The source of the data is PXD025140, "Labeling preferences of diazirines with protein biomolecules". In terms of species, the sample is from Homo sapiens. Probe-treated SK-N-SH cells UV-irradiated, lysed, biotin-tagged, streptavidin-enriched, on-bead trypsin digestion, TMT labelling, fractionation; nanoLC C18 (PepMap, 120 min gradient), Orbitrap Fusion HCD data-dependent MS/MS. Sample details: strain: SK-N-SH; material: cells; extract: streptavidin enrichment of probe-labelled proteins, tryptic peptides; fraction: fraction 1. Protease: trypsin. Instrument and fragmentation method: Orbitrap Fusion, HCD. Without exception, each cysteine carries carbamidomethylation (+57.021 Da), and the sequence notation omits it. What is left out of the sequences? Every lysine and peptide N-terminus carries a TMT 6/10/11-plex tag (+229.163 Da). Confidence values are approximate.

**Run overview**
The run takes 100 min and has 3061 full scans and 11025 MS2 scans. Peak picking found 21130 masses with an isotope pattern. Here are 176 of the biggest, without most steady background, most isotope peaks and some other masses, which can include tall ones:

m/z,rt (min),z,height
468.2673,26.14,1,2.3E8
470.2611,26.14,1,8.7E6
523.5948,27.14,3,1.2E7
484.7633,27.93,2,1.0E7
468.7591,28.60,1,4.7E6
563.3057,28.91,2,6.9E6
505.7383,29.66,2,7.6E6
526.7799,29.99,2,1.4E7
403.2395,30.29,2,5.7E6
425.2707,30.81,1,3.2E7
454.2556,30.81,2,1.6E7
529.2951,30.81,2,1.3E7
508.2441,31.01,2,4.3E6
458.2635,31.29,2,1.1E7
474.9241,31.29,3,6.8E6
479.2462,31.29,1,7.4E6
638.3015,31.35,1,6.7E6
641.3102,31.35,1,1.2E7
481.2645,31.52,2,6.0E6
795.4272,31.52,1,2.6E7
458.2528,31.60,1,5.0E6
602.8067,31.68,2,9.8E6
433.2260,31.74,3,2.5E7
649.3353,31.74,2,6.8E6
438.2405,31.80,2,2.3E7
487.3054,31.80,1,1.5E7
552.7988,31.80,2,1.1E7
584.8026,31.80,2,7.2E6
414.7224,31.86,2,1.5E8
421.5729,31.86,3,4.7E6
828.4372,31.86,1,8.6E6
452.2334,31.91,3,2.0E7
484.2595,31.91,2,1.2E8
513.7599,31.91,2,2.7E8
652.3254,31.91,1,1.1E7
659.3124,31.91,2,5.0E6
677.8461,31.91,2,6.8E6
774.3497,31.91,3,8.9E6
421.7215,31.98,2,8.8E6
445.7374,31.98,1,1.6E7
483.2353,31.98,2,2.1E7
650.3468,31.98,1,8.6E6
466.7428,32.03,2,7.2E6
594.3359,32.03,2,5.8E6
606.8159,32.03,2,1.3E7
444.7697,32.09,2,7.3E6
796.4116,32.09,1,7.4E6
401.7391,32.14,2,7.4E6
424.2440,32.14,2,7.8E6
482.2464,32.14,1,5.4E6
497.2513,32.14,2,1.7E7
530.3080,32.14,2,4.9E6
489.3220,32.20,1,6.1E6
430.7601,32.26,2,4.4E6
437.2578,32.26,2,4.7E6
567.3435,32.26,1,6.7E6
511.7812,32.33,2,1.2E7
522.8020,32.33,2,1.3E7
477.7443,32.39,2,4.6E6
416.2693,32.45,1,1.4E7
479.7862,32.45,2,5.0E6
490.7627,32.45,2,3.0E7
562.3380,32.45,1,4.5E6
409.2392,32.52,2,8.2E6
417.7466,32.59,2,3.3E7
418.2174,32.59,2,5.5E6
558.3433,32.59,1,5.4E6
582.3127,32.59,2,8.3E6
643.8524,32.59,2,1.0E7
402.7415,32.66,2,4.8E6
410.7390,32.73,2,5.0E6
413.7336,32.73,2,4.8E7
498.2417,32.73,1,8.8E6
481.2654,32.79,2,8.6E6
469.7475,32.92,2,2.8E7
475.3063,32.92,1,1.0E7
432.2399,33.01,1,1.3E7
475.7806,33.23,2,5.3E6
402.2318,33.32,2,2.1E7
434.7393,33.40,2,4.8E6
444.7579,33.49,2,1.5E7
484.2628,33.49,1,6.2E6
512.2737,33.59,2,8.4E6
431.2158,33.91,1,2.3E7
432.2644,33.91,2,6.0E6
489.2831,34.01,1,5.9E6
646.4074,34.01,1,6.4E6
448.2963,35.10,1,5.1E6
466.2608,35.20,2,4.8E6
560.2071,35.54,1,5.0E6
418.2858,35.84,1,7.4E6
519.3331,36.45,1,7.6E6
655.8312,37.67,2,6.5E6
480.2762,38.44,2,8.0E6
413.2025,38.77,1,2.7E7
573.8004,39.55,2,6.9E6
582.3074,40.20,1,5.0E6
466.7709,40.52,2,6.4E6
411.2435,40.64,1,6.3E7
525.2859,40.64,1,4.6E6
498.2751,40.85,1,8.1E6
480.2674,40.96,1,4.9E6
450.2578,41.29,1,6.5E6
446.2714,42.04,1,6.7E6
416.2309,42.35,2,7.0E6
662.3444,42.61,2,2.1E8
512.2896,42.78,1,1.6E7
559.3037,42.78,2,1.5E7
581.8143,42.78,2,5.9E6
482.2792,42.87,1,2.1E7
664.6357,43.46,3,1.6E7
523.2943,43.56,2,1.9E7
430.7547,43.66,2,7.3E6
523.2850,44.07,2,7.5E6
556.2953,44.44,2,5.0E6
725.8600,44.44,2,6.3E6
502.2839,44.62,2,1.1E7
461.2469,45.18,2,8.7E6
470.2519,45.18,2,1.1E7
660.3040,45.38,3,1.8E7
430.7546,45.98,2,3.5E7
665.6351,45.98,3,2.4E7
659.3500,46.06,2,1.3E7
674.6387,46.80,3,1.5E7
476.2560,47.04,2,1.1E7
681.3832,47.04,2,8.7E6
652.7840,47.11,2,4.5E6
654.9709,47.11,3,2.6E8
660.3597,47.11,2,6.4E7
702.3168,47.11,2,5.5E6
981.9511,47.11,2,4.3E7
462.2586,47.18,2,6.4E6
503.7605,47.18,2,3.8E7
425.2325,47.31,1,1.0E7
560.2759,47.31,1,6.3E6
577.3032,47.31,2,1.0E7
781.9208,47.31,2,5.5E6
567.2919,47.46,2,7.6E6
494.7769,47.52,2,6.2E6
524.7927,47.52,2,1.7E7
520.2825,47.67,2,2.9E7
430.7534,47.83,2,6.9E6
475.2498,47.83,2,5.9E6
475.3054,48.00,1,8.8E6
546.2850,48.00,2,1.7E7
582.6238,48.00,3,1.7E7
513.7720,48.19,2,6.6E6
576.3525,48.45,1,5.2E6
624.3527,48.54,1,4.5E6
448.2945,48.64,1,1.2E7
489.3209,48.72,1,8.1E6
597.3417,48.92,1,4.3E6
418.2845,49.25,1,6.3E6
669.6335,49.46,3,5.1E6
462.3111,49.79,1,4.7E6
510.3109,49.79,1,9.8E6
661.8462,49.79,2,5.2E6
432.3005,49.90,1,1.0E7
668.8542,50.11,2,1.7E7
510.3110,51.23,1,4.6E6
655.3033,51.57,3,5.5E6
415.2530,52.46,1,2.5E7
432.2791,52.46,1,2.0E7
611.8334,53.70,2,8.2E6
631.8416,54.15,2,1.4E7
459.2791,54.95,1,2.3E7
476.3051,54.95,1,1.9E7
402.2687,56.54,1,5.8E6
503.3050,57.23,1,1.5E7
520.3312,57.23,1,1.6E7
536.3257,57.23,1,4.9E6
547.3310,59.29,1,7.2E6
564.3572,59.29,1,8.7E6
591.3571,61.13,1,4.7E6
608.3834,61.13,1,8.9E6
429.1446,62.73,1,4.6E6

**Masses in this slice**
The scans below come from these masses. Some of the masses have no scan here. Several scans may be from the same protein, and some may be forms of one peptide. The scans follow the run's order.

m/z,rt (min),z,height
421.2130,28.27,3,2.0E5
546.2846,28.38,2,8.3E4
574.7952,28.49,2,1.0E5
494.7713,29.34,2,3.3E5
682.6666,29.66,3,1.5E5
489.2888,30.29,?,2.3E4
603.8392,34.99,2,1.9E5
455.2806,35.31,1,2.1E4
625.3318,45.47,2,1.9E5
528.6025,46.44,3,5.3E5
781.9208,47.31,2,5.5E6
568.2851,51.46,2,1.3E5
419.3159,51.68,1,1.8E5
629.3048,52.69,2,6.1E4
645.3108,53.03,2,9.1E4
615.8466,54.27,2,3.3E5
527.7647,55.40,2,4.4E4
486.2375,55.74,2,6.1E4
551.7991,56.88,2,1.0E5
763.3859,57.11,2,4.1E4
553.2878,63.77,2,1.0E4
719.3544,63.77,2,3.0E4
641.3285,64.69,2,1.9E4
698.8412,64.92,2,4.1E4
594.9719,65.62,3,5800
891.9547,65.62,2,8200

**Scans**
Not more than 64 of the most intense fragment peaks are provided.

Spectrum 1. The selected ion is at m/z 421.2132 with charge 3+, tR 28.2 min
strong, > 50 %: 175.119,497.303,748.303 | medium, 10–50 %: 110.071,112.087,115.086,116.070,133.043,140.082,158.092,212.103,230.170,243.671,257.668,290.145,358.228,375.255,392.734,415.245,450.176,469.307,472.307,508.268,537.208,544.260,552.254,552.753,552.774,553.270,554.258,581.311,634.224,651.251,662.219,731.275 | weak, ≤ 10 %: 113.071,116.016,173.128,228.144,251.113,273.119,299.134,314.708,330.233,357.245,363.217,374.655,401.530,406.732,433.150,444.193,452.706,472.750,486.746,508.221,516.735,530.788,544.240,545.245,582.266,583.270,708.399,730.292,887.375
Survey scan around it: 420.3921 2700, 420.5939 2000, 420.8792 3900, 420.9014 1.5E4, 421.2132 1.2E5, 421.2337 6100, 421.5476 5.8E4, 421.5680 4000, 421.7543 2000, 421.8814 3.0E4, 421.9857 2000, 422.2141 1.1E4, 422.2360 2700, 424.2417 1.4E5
Match: QRPNSCDR
Estimated confidence: 99%
Matched peaks:
175.119  y1
290.145  y2
450.176  y3
537.208  y4
651.251  y5
748.303  y6
374.655  y6^2+
452.706  y7^2+
358.228  b1
257.668  b2^2+
363.217  b4^2+
406.732  b5^2+
486.746  b6^2+
544.260  b7^2+
158.092  y1-NH3
273.119  y2-NH3
433.150  y3-NH3
634.224  y5-NH3
730.292  y6-H2O
731.275  y6-NH3
887.375  y7-NH3
444.193  y7-NH3^2+
497.303  b2-NH3
708.399  b4-NH3
330.233  a1
212.103  internal PN
299.134  internal PNS
112.087  immonium R-NH3
133.043  immonium C(cam)
230.170  tag ion

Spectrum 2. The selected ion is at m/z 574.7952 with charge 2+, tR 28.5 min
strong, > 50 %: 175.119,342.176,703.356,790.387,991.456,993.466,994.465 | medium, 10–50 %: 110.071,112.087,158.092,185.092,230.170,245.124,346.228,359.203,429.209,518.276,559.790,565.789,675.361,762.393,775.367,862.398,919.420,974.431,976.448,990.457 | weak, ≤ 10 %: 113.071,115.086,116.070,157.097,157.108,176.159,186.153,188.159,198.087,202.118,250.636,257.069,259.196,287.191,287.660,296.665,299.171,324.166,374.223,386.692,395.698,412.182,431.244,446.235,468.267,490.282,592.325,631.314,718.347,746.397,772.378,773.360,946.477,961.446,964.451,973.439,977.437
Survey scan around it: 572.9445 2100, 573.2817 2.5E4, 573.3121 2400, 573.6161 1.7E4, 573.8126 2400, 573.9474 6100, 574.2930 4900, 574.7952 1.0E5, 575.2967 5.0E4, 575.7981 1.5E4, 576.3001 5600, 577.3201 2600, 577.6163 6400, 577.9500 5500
Match: GSGSGQSPSR
Estimated confidence: 99%
Matched peaks:
175.119  y1
359.203  y3
446.235  y4
631.314  y6
718.347  y7
775.367  y8
862.398  y9
287.191  b1
374.223  b2
431.244  b3
518.276  b4
703.356  b6
790.387  b7
157.108  y1-H2O
158.092  y1-NH3
245.124  y2-NH3
342.176  y3-NH3
429.209  y4-NH3
772.378  b7-H2O
773.360  b7-NH3
259.196  a1
346.228  a2
490.282  a4
675.361  a6
762.393  a7
565.789  prec-H2O^2+
157.097  internal SP-CO
185.092  internal SP
112.087  immonium R-NH3
230.170  tag ion

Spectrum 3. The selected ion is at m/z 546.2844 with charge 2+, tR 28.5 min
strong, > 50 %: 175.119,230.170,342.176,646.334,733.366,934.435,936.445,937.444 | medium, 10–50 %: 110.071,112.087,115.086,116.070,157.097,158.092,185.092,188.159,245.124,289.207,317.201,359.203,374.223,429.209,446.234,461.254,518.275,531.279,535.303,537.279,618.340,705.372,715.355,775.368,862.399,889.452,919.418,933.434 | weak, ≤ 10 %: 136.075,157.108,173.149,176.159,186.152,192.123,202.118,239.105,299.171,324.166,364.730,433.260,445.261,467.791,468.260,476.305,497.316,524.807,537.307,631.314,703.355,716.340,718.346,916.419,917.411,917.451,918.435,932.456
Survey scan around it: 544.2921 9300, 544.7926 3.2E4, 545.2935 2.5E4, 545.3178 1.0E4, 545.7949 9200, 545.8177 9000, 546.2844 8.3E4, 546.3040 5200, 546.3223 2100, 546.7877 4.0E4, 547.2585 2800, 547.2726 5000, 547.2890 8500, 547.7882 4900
Relative to scan 2, the neutral mass is about 57.02 Da lighter. Shared peaks include that scan's y1, y3, y4, y6, y7 and y8. Moved by the same mass: that scan's b2 to 317.201 (b1 here), b3 to 374.223 (b2 here), b4 to 461.254 (b3 here), b6 to 646.334 (b5 here), b7 to 733.366 (b6 here).
Match: SGSGQSPSR
Estimated confidence: 99%
Matched peaks:
175.119  y1
359.203  y3
446.234  y4
631.314  y6
718.346  y7
775.368  y8
317.201  b1
374.223  b2
461.254  b3
518.275  b4
646.334  b5
733.366  b6
917.451  b8
157.108  y1-H2O
158.092  y1-NH3
245.124  y2-NH3
342.176  y3-NH3
429.209  y4-NH3
715.355  b6-H2O
716.340  b6-NH3
289.207  a1
433.260  a3
618.340  a5
705.372  a6
889.452  a8
537.279  prec-H2O^2+
157.097  internal SP-CO
185.092  internal SP
112.087  immonium R-NH3
230.170  tag ion

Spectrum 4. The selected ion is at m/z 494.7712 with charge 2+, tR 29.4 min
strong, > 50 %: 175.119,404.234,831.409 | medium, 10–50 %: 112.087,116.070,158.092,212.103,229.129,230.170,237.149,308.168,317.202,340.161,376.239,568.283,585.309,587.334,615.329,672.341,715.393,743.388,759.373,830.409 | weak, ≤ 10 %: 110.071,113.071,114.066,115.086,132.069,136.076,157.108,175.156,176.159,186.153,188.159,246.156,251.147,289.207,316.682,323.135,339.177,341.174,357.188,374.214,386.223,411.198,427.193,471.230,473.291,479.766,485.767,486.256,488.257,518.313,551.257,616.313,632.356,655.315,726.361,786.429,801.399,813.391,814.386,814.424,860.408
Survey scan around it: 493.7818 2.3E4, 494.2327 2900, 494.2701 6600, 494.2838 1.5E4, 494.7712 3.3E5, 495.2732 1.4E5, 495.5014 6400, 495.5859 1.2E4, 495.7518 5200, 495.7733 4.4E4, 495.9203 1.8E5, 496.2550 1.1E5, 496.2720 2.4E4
Match: SSPNQAR
Estimated confidence: 99%
Matched peaks:
175.119  y1
246.156  y2
374.214  y3
488.257  y4
585.309  y5
672.341  y6
317.202  b1
404.234  b2
615.329  b4
743.388  b5
814.424  b6
157.108  y1-H2O
158.092  y1-NH3
229.129  y2-NH3
357.188  y3-NH3
471.230  y4-NH3
568.283  y5-NH3
655.315  y6-NH3
386.223  b2-H2O
726.361  b5-NH3
289.207  a1
376.239  a2
473.291  a3
587.334  a4
715.393  a5
786.429  a6
485.767  prec-H2O^2+
486.256  prec-NH3^2+
212.103  internal PN
340.161  internal PNQ
411.198  internal PNQA
427.193  internal SPNQ
112.087  immonium R-NH3
230.170  tag ion

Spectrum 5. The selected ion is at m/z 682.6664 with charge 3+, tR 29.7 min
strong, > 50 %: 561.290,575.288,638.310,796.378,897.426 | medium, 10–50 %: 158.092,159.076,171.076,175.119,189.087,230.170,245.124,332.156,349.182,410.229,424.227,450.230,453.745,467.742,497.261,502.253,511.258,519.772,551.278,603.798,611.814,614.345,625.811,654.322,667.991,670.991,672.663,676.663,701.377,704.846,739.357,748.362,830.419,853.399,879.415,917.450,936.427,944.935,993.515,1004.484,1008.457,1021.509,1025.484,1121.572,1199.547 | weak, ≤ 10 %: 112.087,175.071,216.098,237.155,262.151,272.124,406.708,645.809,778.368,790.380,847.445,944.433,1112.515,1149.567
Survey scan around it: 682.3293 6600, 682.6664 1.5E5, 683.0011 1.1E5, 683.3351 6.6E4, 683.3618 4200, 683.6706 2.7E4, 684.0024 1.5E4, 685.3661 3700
Match: SRTGSESSQTGTSTTSSR
Estimated confidence: 99%
Matched peaks:
175.119  y1
262.151  y2
349.182  y3
450.230  y4
551.278  y5
638.310  y6
739.357  y7
796.378  y8
897.426  y9
1025.484  y10
1112.515  y11
1199.547  y12
237.155  b2^2+
847.445  b6
424.227  b6^2+
467.742  b7^2+
1021.509  b8
511.258  b8^2+
1149.567  b9
575.288  b9^2+
625.811  b10^2+
654.322  b11^2+
704.846  b12^2+
748.362  b13^2+
158.092  y1-NH3
245.124  y2-NH3
332.156  y3-NH3
778.368  y8-H2O
879.415  y9-H2O
1008.457  y10-NH3
614.345  b4-NH3
701.377  b5-NH3
830.419  b6-NH3
917.450  b7-NH3
1004.484  b8-NH3
502.253  b8-H2O^2+
645.809  b11-NH3^2+
993.515  a8
1121.572  a9
676.663  prec-H2O^3+
159.076  internal TG
171.076  internal TS-H2O
175.071  internal SS
189.087  internal TS
216.098  internal SQ
112.087  immonium R-NH3
230.170  tag ion

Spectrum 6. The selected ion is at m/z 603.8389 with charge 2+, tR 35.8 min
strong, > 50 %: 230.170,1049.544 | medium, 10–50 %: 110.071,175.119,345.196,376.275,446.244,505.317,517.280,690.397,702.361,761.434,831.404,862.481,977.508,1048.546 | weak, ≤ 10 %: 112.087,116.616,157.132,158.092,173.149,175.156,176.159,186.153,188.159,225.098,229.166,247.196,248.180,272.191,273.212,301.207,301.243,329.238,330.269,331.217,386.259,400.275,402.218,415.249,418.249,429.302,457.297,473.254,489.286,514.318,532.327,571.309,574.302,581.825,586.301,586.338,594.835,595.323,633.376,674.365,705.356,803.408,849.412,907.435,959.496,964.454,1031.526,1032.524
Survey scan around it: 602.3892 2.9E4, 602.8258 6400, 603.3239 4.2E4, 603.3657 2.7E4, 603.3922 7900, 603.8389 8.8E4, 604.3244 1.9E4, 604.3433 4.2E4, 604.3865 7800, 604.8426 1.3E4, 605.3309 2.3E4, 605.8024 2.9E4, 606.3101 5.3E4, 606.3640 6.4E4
Match: DTAGQEK
Estimated confidence: 99%
Matched peaks:
376.275  y1
505.317  y2
633.376  y3
690.397  y4
761.434  y5
862.481  y6
345.196  b1
446.244  b2
517.280  b3
574.302  b4
702.361  b5
831.404  b6
418.249  a2
489.286  a3
674.365  a5
803.408  a6
594.835  prec-H2O^2+
595.323  prec-NH3^2+
230.170  tag ion

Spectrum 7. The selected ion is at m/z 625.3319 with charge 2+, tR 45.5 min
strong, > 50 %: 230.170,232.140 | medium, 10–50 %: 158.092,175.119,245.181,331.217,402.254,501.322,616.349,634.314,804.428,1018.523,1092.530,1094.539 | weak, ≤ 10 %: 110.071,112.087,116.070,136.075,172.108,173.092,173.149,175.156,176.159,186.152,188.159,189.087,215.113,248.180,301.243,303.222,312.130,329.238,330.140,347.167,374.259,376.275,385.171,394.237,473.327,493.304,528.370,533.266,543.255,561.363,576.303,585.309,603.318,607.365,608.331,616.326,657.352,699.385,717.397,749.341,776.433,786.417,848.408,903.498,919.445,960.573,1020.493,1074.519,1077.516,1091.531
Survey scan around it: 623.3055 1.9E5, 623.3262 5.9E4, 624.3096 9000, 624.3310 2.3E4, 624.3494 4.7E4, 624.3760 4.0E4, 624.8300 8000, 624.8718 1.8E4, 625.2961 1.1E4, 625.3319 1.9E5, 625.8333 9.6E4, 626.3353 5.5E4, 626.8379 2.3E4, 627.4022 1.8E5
Match: TAVDTSVDGR
Estimated confidence: 99%
Matched peaks:
175.119  y1
232.140  y2
347.167  y3
533.266  y5
634.314  y6
749.341  y7
848.408  y8
919.445  y9
331.217  b1
402.254  b2
501.322  b3
616.349  b4
717.397  b5
804.428  b6
903.498  b7
1018.523  b8
158.092  y1-NH3
215.113  y2-NH3
330.140  y3-NH3
699.385  b5-H2O
786.417  b6-H2O
303.222  a1
374.259  a2
473.327  a3
776.433  a6
616.326  prec-H2O^2+
189.087  internal TS
112.087  immonium R-NH3
230.170  tag ion

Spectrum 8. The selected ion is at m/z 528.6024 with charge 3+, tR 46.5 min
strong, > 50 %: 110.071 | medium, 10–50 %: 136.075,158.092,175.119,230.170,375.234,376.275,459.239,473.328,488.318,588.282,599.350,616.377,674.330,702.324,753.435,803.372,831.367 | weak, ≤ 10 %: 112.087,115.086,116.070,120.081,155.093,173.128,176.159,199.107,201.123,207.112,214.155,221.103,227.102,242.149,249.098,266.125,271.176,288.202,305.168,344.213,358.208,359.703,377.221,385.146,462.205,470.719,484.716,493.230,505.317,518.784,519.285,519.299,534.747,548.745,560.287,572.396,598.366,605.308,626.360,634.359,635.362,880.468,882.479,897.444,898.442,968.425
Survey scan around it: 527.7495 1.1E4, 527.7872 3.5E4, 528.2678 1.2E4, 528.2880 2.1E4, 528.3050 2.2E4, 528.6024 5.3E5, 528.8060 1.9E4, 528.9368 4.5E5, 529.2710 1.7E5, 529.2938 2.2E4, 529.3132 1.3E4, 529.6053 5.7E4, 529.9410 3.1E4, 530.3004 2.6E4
Match: NDENEHQLSLR
Estimated confidence: 99%
Matched peaks:
175.119  y1
288.202  y2
375.234  y3
488.318  y4
616.377  y5
753.435  y6
377.221  y6^2+
882.479  y7
344.213  b1
459.239  b2
588.282  b3
702.324  b4
831.367  b5
968.425  b6
484.716  b6^2+
548.745  b7^2+
158.092  y1-NH3
271.176  y2-NH3
358.208  y3-NH3
598.366  y5-H2O
599.350  y5-NH3
560.287  a3
674.330  a4
803.372  a5
173.128  internal LS-CO
201.123  internal LS
214.155  internal QL-CO
242.149  internal QL
266.125  internal HQ
110.071  immonium H
112.087  immonium R-NH3
230.170  tag ion

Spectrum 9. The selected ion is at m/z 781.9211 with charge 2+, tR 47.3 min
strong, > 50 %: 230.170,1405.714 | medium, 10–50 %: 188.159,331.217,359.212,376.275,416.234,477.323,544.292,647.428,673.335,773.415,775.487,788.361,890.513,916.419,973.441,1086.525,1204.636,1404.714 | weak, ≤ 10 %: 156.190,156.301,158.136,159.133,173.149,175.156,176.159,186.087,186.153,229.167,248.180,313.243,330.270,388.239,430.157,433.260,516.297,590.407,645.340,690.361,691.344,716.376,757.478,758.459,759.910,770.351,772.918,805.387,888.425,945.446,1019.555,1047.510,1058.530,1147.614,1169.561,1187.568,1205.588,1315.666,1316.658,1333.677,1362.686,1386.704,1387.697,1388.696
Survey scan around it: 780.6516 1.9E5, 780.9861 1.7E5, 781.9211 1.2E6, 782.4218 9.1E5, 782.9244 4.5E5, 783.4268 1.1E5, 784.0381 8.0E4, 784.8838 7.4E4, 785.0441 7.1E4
Match: EGQEDQGLTK
Estimated confidence: 99%
Matched peaks:
376.275  y1
477.323  y2
590.407  y3
647.428  y4
775.487  y5
890.513  y6
1019.555  y7
1147.614  y8
1204.636  y9
359.212  b1
416.234  b2
544.292  b3
673.335  b4
788.361  b5
916.419  b6
973.441  b7
1086.525  b8
1187.568  b9
757.478  y5-H2O
758.459  y5-NH3
770.351  b5-H2O
1169.561  b9-H2O
331.217  a1
516.297  a3
645.340  a4
888.425  a6
945.446  a7
1058.530  a8
772.918  prec-H2O^2+
773.415  prec-NH3^2+
186.087  internal GQ
430.157  internal GQED
230.170  tag ion

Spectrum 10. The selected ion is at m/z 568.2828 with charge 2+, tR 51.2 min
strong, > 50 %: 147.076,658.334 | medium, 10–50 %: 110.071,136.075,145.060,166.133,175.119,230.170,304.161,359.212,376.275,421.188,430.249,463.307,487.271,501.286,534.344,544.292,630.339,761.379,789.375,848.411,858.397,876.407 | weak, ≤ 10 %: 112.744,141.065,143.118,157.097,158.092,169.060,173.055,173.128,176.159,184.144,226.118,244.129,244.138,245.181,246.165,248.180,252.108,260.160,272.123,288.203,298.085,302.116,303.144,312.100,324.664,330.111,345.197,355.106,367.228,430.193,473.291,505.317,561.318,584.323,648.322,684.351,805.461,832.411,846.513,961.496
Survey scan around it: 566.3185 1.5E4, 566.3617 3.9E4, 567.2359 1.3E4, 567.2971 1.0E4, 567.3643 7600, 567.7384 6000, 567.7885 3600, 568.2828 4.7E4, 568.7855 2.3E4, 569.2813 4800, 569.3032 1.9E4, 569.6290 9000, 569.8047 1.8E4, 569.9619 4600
Match: EAGGNMSIQ
Estimated confidence: 99%
Matched peaks:
147.076  y1
260.160  y2
359.212  b1
430.249  b2
487.271  b3
544.292  b4
658.334  b5
789.375  b6
876.407  b7
858.397  b7-H2O
630.339  a5
761.379  a6
848.411  a7
230.170  tag ion

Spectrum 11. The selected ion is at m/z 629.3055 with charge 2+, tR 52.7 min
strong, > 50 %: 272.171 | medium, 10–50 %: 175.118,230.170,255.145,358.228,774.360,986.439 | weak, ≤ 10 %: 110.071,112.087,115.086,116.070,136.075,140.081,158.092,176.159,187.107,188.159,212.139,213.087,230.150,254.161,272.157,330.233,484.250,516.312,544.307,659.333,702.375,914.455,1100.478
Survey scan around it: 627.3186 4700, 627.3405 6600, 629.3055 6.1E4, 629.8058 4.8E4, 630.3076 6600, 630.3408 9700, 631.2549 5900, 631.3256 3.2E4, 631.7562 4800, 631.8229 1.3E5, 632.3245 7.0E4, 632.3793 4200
Match: QWDDPDPR
Estimated confidence: 99%
Matched peaks:
175.118  y1
272.171  y2
484.250  y4
358.228  b1
544.307  b2
659.333  b3
774.360  b4
986.439  b6
158.092  y1-NH3
254.161  y2-H2O
255.145  y2-NH3
330.233  a1
516.312  a2
213.087  internal DP
112.087  immonium R-NH3
230.170  tag ion

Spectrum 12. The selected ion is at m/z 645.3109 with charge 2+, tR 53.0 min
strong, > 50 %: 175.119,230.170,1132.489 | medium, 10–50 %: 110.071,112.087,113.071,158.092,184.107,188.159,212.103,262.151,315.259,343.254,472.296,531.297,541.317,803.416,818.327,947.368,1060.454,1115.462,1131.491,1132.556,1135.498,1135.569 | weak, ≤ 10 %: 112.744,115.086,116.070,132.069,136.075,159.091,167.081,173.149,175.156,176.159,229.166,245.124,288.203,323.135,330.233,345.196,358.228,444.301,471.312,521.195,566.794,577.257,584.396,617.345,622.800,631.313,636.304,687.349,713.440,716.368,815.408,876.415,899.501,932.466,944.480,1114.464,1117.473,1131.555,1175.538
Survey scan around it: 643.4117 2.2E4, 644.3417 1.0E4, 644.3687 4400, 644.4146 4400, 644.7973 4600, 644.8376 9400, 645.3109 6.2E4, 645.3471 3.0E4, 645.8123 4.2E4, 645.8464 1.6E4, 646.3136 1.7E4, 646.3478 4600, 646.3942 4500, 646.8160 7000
Match: PQEEGEESR
Estimated confidence: 80%
Could also be: something else, 20%
Matched peaks:
175.119  y1
262.151  y2
577.257  y5
1115.462  b8
158.092  y1-NH3
245.124  y2-NH3
818.327  y7-NH3
636.304  prec-H2O^2+
112.087  immonium R-NH3
230.170  tag ion

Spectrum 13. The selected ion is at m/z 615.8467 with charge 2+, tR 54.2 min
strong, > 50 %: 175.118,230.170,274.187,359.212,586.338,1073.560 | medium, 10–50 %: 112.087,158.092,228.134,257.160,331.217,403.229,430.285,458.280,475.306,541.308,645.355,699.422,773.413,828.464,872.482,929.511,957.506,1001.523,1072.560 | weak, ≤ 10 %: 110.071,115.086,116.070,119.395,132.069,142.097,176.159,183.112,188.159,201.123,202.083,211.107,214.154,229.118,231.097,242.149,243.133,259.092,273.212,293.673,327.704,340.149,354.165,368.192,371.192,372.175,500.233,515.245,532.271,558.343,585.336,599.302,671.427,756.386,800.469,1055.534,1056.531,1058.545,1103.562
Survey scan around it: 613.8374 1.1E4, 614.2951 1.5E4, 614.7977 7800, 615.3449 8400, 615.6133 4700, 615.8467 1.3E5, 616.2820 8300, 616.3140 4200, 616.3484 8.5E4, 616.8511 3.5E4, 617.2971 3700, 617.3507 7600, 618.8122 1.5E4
Match: EVQIEEVR
Estimated confidence: 99%
Matched peaks:
175.118  y1
274.187  y2
403.229  y3
532.271  y4
645.355  y5
773.413  y6
872.482  y7
359.212  b1
458.280  b2
586.338  b3
699.422  b4
828.464  b5
957.506  b6
158.092  y1-NH3
257.160  y2-NH3
515.245  y4-NH3
756.386  y6-NH3
331.217  a1
430.285  a2
558.343  a3
671.427  a4
800.469  a5
929.511  a6
201.123  internal EV-CO
211.107  internal EV-H2O
214.154  internal QI-CO
228.134  internal VQ
229.118  internal EV
231.097  internal EE-CO
242.149  internal QI
243.133  internal IE
259.092  internal EE
354.165  internal IEE-H2O
371.192  internal QIE
372.175  internal IEE
500.233  internal QIEE
112.087  immonium R-NH3
230.170  tag ion

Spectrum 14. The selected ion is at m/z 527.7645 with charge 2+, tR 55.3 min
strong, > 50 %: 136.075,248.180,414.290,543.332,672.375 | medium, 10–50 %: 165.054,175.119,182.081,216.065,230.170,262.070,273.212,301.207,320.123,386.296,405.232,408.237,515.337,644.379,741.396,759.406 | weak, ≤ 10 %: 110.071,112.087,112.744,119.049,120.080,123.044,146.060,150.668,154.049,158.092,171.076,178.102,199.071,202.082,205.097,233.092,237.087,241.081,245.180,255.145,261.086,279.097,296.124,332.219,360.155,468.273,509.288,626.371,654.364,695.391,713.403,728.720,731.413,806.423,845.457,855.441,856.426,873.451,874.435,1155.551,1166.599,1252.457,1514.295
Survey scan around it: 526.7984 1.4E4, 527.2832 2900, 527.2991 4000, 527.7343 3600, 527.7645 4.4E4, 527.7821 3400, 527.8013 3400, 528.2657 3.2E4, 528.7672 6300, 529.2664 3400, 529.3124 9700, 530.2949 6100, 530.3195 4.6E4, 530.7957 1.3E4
Match: ALEESNY
Estimated confidence: 99%
Matched peaks:
182.081  y1
296.124  y2
301.207  b1
414.290  b2
543.332  b3
672.375  b4
759.406  b5
873.451  b6
279.097  y2-NH3
654.364  b4-H2O
741.396  b5-H2O
855.441  b6-H2O
856.426  b6-NH3
273.212  a1
386.296  a2
515.337  a3
644.379  a4
731.413  a5
845.457  a6
202.082  internal SN
136.075  immonium Y
230.170  tag ion

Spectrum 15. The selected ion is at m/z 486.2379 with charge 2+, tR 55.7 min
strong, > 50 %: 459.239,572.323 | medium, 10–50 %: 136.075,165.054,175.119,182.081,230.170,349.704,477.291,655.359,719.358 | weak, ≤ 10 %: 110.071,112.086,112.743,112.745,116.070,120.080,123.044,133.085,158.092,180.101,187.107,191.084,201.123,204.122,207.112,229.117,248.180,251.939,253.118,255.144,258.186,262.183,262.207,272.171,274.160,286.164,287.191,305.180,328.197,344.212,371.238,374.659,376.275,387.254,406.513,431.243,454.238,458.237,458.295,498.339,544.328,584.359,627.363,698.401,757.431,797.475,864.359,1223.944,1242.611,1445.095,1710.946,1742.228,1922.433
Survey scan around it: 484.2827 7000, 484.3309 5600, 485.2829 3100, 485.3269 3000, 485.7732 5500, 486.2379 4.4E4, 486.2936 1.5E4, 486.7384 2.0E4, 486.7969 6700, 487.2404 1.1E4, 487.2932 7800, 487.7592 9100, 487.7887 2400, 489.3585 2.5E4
Match: GGDLM(ox)AY
Estimated confidence: 99%
Matched peaks:
182.081  y1
253.118  y2
287.191  b1
344.212  b2
459.239  b3
572.323  b4
719.358  b5
655.359  b5-CH4SO
431.243  a3
544.328  a4
454.238  prec-CH4SO^2+
201.123  internal DL-CO
229.117  internal DL
136.075  immonium Y
230.170  tag ion

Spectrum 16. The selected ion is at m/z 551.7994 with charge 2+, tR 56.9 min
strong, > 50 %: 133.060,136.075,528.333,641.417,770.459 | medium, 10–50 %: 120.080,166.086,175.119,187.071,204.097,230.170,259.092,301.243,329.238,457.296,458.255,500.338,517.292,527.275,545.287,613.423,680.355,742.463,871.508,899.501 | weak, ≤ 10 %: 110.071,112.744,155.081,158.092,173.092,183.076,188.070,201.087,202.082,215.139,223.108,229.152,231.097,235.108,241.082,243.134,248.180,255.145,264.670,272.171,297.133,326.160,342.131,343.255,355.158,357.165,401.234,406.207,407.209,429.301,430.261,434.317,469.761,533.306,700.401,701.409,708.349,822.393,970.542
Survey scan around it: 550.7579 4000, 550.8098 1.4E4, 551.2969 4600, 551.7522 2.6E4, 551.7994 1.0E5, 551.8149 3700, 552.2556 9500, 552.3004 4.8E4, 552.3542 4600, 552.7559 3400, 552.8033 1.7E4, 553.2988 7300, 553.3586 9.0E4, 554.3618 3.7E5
Match: VQALEEAN
Estimated confidence: 99%
Matched peaks:
133.060  y1
204.097  y2
329.238  b1
457.296  b2
528.333  b3
641.417  b4
770.459  b5
899.501  b6
970.542  b7
187.071  y2-NH3
301.243  a1
429.301  a2
500.338  a3
613.423  a4
742.463  a5
871.508  a6
173.092  internal EA-CO
183.076  internal EA-H2O
201.087  internal EA
215.139  internal LE-CO
231.097  internal EE-CO
241.082  internal EE-H2O
243.134  internal LE
259.092  internal EE
230.170  tag ion

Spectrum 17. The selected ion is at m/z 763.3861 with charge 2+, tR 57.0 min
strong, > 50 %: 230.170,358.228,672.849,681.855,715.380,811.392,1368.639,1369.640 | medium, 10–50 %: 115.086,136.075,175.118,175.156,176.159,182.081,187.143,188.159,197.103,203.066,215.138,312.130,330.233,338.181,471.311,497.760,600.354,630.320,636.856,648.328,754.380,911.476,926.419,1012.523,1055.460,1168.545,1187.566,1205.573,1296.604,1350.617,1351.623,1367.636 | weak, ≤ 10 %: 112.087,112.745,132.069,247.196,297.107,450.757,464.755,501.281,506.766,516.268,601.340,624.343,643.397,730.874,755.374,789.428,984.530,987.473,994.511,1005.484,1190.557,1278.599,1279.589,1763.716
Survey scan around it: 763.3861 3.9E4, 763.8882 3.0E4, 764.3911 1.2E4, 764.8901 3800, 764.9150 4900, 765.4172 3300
Match: QLEDGRTLSDY
Estimated confidence: 99%
Matched peaks:
182.081  y1
297.107  y2
811.392  y7
926.419  y8
1055.460  y9
1168.545  y10
358.228  b1
471.311  b2
600.354  b3
715.380  b4
464.755  b6^2+
672.849  b10^2+
755.374  b5-NH3
911.476  b6-NH3
1012.523  b7-NH3
506.766  b7-NH3^2+
330.233  a1
187.143  internal TL-CO
203.066  internal SD
215.138  internal TL
112.087  immonium R-NH3
136.075  immonium Y
230.170  tag ion

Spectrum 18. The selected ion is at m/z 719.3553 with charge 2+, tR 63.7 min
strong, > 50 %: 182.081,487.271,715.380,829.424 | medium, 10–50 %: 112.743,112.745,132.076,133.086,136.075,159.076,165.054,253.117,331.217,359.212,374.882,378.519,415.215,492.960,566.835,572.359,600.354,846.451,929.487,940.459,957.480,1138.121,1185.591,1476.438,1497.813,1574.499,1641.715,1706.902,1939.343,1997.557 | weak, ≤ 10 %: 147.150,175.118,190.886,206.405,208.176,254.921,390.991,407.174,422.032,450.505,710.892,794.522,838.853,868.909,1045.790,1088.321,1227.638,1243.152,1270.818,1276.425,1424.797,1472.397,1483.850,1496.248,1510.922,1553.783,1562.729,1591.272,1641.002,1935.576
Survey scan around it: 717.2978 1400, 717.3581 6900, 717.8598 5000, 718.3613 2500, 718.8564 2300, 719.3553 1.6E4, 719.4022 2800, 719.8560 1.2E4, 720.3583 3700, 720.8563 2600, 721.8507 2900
Match: EQLDNQLDAY
Estimated confidence: 99%
Matched peaks:
182.081  y1
253.117  y2
359.212  b1
487.271  b2
600.354  b3
715.380  b4
829.424  b5
957.480  b6
1185.591  b8
940.459  b6-NH3
331.217  a1
572.359  a3
929.487  a6
136.075  immonium Y

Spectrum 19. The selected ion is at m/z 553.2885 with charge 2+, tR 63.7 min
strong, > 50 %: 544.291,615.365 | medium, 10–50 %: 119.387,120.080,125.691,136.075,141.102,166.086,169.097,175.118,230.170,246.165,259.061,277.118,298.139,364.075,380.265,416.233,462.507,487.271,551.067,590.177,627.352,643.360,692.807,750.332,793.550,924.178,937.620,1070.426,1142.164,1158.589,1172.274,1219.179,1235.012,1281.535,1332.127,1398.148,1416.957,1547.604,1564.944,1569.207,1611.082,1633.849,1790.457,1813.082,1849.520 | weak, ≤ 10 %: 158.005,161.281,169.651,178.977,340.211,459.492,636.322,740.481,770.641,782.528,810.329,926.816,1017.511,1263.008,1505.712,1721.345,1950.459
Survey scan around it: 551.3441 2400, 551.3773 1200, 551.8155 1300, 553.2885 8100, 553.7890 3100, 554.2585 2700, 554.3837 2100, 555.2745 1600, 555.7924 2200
Match: GEAGVPAEF
Estimated confidence: 99%
Matched peaks:
166.086  y1
416.233  b2
487.271  b3
544.291  b4
643.360  b5
277.118  y2-H2O
615.365  a5
298.139  internal PAE
120.080  immonium F
230.170  tag ion

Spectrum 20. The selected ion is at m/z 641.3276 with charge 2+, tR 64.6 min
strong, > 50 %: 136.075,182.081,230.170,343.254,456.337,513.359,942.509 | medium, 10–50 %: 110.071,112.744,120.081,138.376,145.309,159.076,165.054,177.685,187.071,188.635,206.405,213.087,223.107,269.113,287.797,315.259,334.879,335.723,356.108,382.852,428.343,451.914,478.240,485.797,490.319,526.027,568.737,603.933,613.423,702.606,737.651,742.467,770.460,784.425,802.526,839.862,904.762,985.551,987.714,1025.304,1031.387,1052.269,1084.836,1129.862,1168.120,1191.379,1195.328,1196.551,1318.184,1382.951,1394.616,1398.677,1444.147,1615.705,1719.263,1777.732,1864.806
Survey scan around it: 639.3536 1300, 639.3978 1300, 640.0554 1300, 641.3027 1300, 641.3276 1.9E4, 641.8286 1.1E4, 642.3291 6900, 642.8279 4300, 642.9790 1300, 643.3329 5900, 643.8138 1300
Match: ILGQEGDASY
Estimated confidence: 99%
Matched peaks:
182.081  y1
269.113  y2
343.254  b1
456.337  b2
513.359  b3
770.460  b5
942.509  b7
315.259  a1
428.343  a2
742.467  a5
159.076  internal AS
187.071  internal EG
136.075  immonium Y
230.170  tag ion

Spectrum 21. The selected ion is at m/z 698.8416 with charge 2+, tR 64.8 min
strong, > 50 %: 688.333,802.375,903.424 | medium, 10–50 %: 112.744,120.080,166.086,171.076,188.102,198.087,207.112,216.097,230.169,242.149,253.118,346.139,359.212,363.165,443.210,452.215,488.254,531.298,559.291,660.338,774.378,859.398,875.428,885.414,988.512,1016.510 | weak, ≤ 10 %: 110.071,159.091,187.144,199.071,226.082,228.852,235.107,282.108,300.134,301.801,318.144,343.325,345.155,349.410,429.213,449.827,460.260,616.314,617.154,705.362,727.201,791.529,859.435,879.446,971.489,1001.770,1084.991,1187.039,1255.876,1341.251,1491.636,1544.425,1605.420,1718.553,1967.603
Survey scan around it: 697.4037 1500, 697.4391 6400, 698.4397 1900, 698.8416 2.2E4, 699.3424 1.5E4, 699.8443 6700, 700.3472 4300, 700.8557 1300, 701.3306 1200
Match: EEAENTLQSF
Estimated confidence: 99%
Matched peaks:
166.086  y1
253.118  y2
359.212  b1
488.254  b2
559.291  b3
688.333  b4
802.375  b5
903.424  b6
1016.510  b7
235.107  y2-H2O
363.165  y3-H2O
885.414  b6-H2O
460.260  a2
531.298  a3
660.338  a4
774.378  a5
875.428  a6
988.512  a7
188.102  internal NT-CO
198.087  internal NT-H2O
216.097  internal NT
242.149  internal LQ
120.080  immonium F
230.169  tag ion

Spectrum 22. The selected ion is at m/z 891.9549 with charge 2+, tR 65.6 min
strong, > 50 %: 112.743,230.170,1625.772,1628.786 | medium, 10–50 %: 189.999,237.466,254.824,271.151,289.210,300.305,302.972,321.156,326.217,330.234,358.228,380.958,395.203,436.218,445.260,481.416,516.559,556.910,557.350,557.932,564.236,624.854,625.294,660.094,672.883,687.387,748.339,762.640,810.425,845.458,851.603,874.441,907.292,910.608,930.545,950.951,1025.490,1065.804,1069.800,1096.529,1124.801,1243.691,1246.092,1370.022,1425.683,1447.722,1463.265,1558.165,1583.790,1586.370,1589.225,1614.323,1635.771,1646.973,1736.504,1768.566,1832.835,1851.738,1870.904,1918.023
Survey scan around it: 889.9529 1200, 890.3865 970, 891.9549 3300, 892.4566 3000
Match: QSLEASLAETEGRY
Estimated confidence: 99%
Matched peaks:
395.203  y3
625.294  y5
1025.490  y9
1096.529  y10
1425.683  y13
358.228  b1
445.260  b2
687.387  b4
845.458  b6
321.156  y2-NH3
330.234  a1
230.170  tag ion

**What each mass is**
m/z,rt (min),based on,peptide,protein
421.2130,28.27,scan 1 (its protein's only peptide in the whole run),QRPNSCDR,LCE3D (rests on one peptide)
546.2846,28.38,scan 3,SGSGQSPSR,"HRNR, a contaminant"
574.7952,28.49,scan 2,GSGSGQSPSR,"HRNR, a contaminant"
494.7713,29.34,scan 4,SSPNQAR,PTBP1
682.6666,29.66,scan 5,SRTGSESSQTGTSTTSSR,EIF4B
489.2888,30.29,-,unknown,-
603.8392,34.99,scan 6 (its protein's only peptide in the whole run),DTAGQEK,RAN (or a close relative) (rests on one peptide)
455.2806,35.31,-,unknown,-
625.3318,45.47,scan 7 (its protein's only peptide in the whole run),TAVDTSVDGR,IGF2R (rests on one peptide)
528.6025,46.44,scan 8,NDENEHQLSLR,NPM1
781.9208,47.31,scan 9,EGQEDQGLTK,PTBP1 (or a close relative)
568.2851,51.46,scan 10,EAGGNMSIQ,PCCA
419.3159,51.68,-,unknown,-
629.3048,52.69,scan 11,QWDDPDPR,FASN
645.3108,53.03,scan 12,PQEEGEESR (uncertain),"NES, if the peptide is right"
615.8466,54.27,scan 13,EVQIEEVR,ILF2
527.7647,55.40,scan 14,ALEESNY,"KRT10 (or a close relative), a contaminant"
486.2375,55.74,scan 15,GGDLM(ox)AY,HNRNPK
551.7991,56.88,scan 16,VQALEEAN,"KRT9 (or a close relative), a contaminant"
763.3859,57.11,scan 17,QLEDGRTLSDY,RPS27A (or a close relative)
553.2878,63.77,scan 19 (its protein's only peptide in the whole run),GEAGVPAEF,FLNB (rests on one peptide)
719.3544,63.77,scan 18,EQLDNQLDAY,CHTOP
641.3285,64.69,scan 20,ILGQEGDASY,ILF2
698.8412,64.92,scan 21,EEAENTLQSF,VIM
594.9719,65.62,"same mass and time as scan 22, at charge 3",QSLEASLAETEGRY,"KRT10 (or a close relative), a contaminant"
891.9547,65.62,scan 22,QSLEASLAETEGRY,"KRT10 (or a close relative), a contaminant"

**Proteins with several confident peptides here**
- Scans 2 and 3: 2 peptides of Hornerin (HRNR, Q86YZ3), a common contaminant. These scans cover residues 653-662 of its 2850 residues.
- Scans 4 and 9: 2 peptides of Polypyrimidine tract-binding protein 1 (PTBP1, P26599). These scans cover residues 140-146 and 445-454 of its 557 residues. 1 of the peptides could also come from a close relative.
- Scans 13 and 20: 2 peptides of Interleukin enhancer-binding factor 2 (ILF2, Q12905). These scans cover residues 96-103 and 329-338 of its 390 residues.
- Scans 14 and 22: 2 peptides of Keratin, type I cytoskeletal 10 (KRT10, P13645), a common contaminant. These scans cover residues 166-172 and 387-400 of its 584 residues.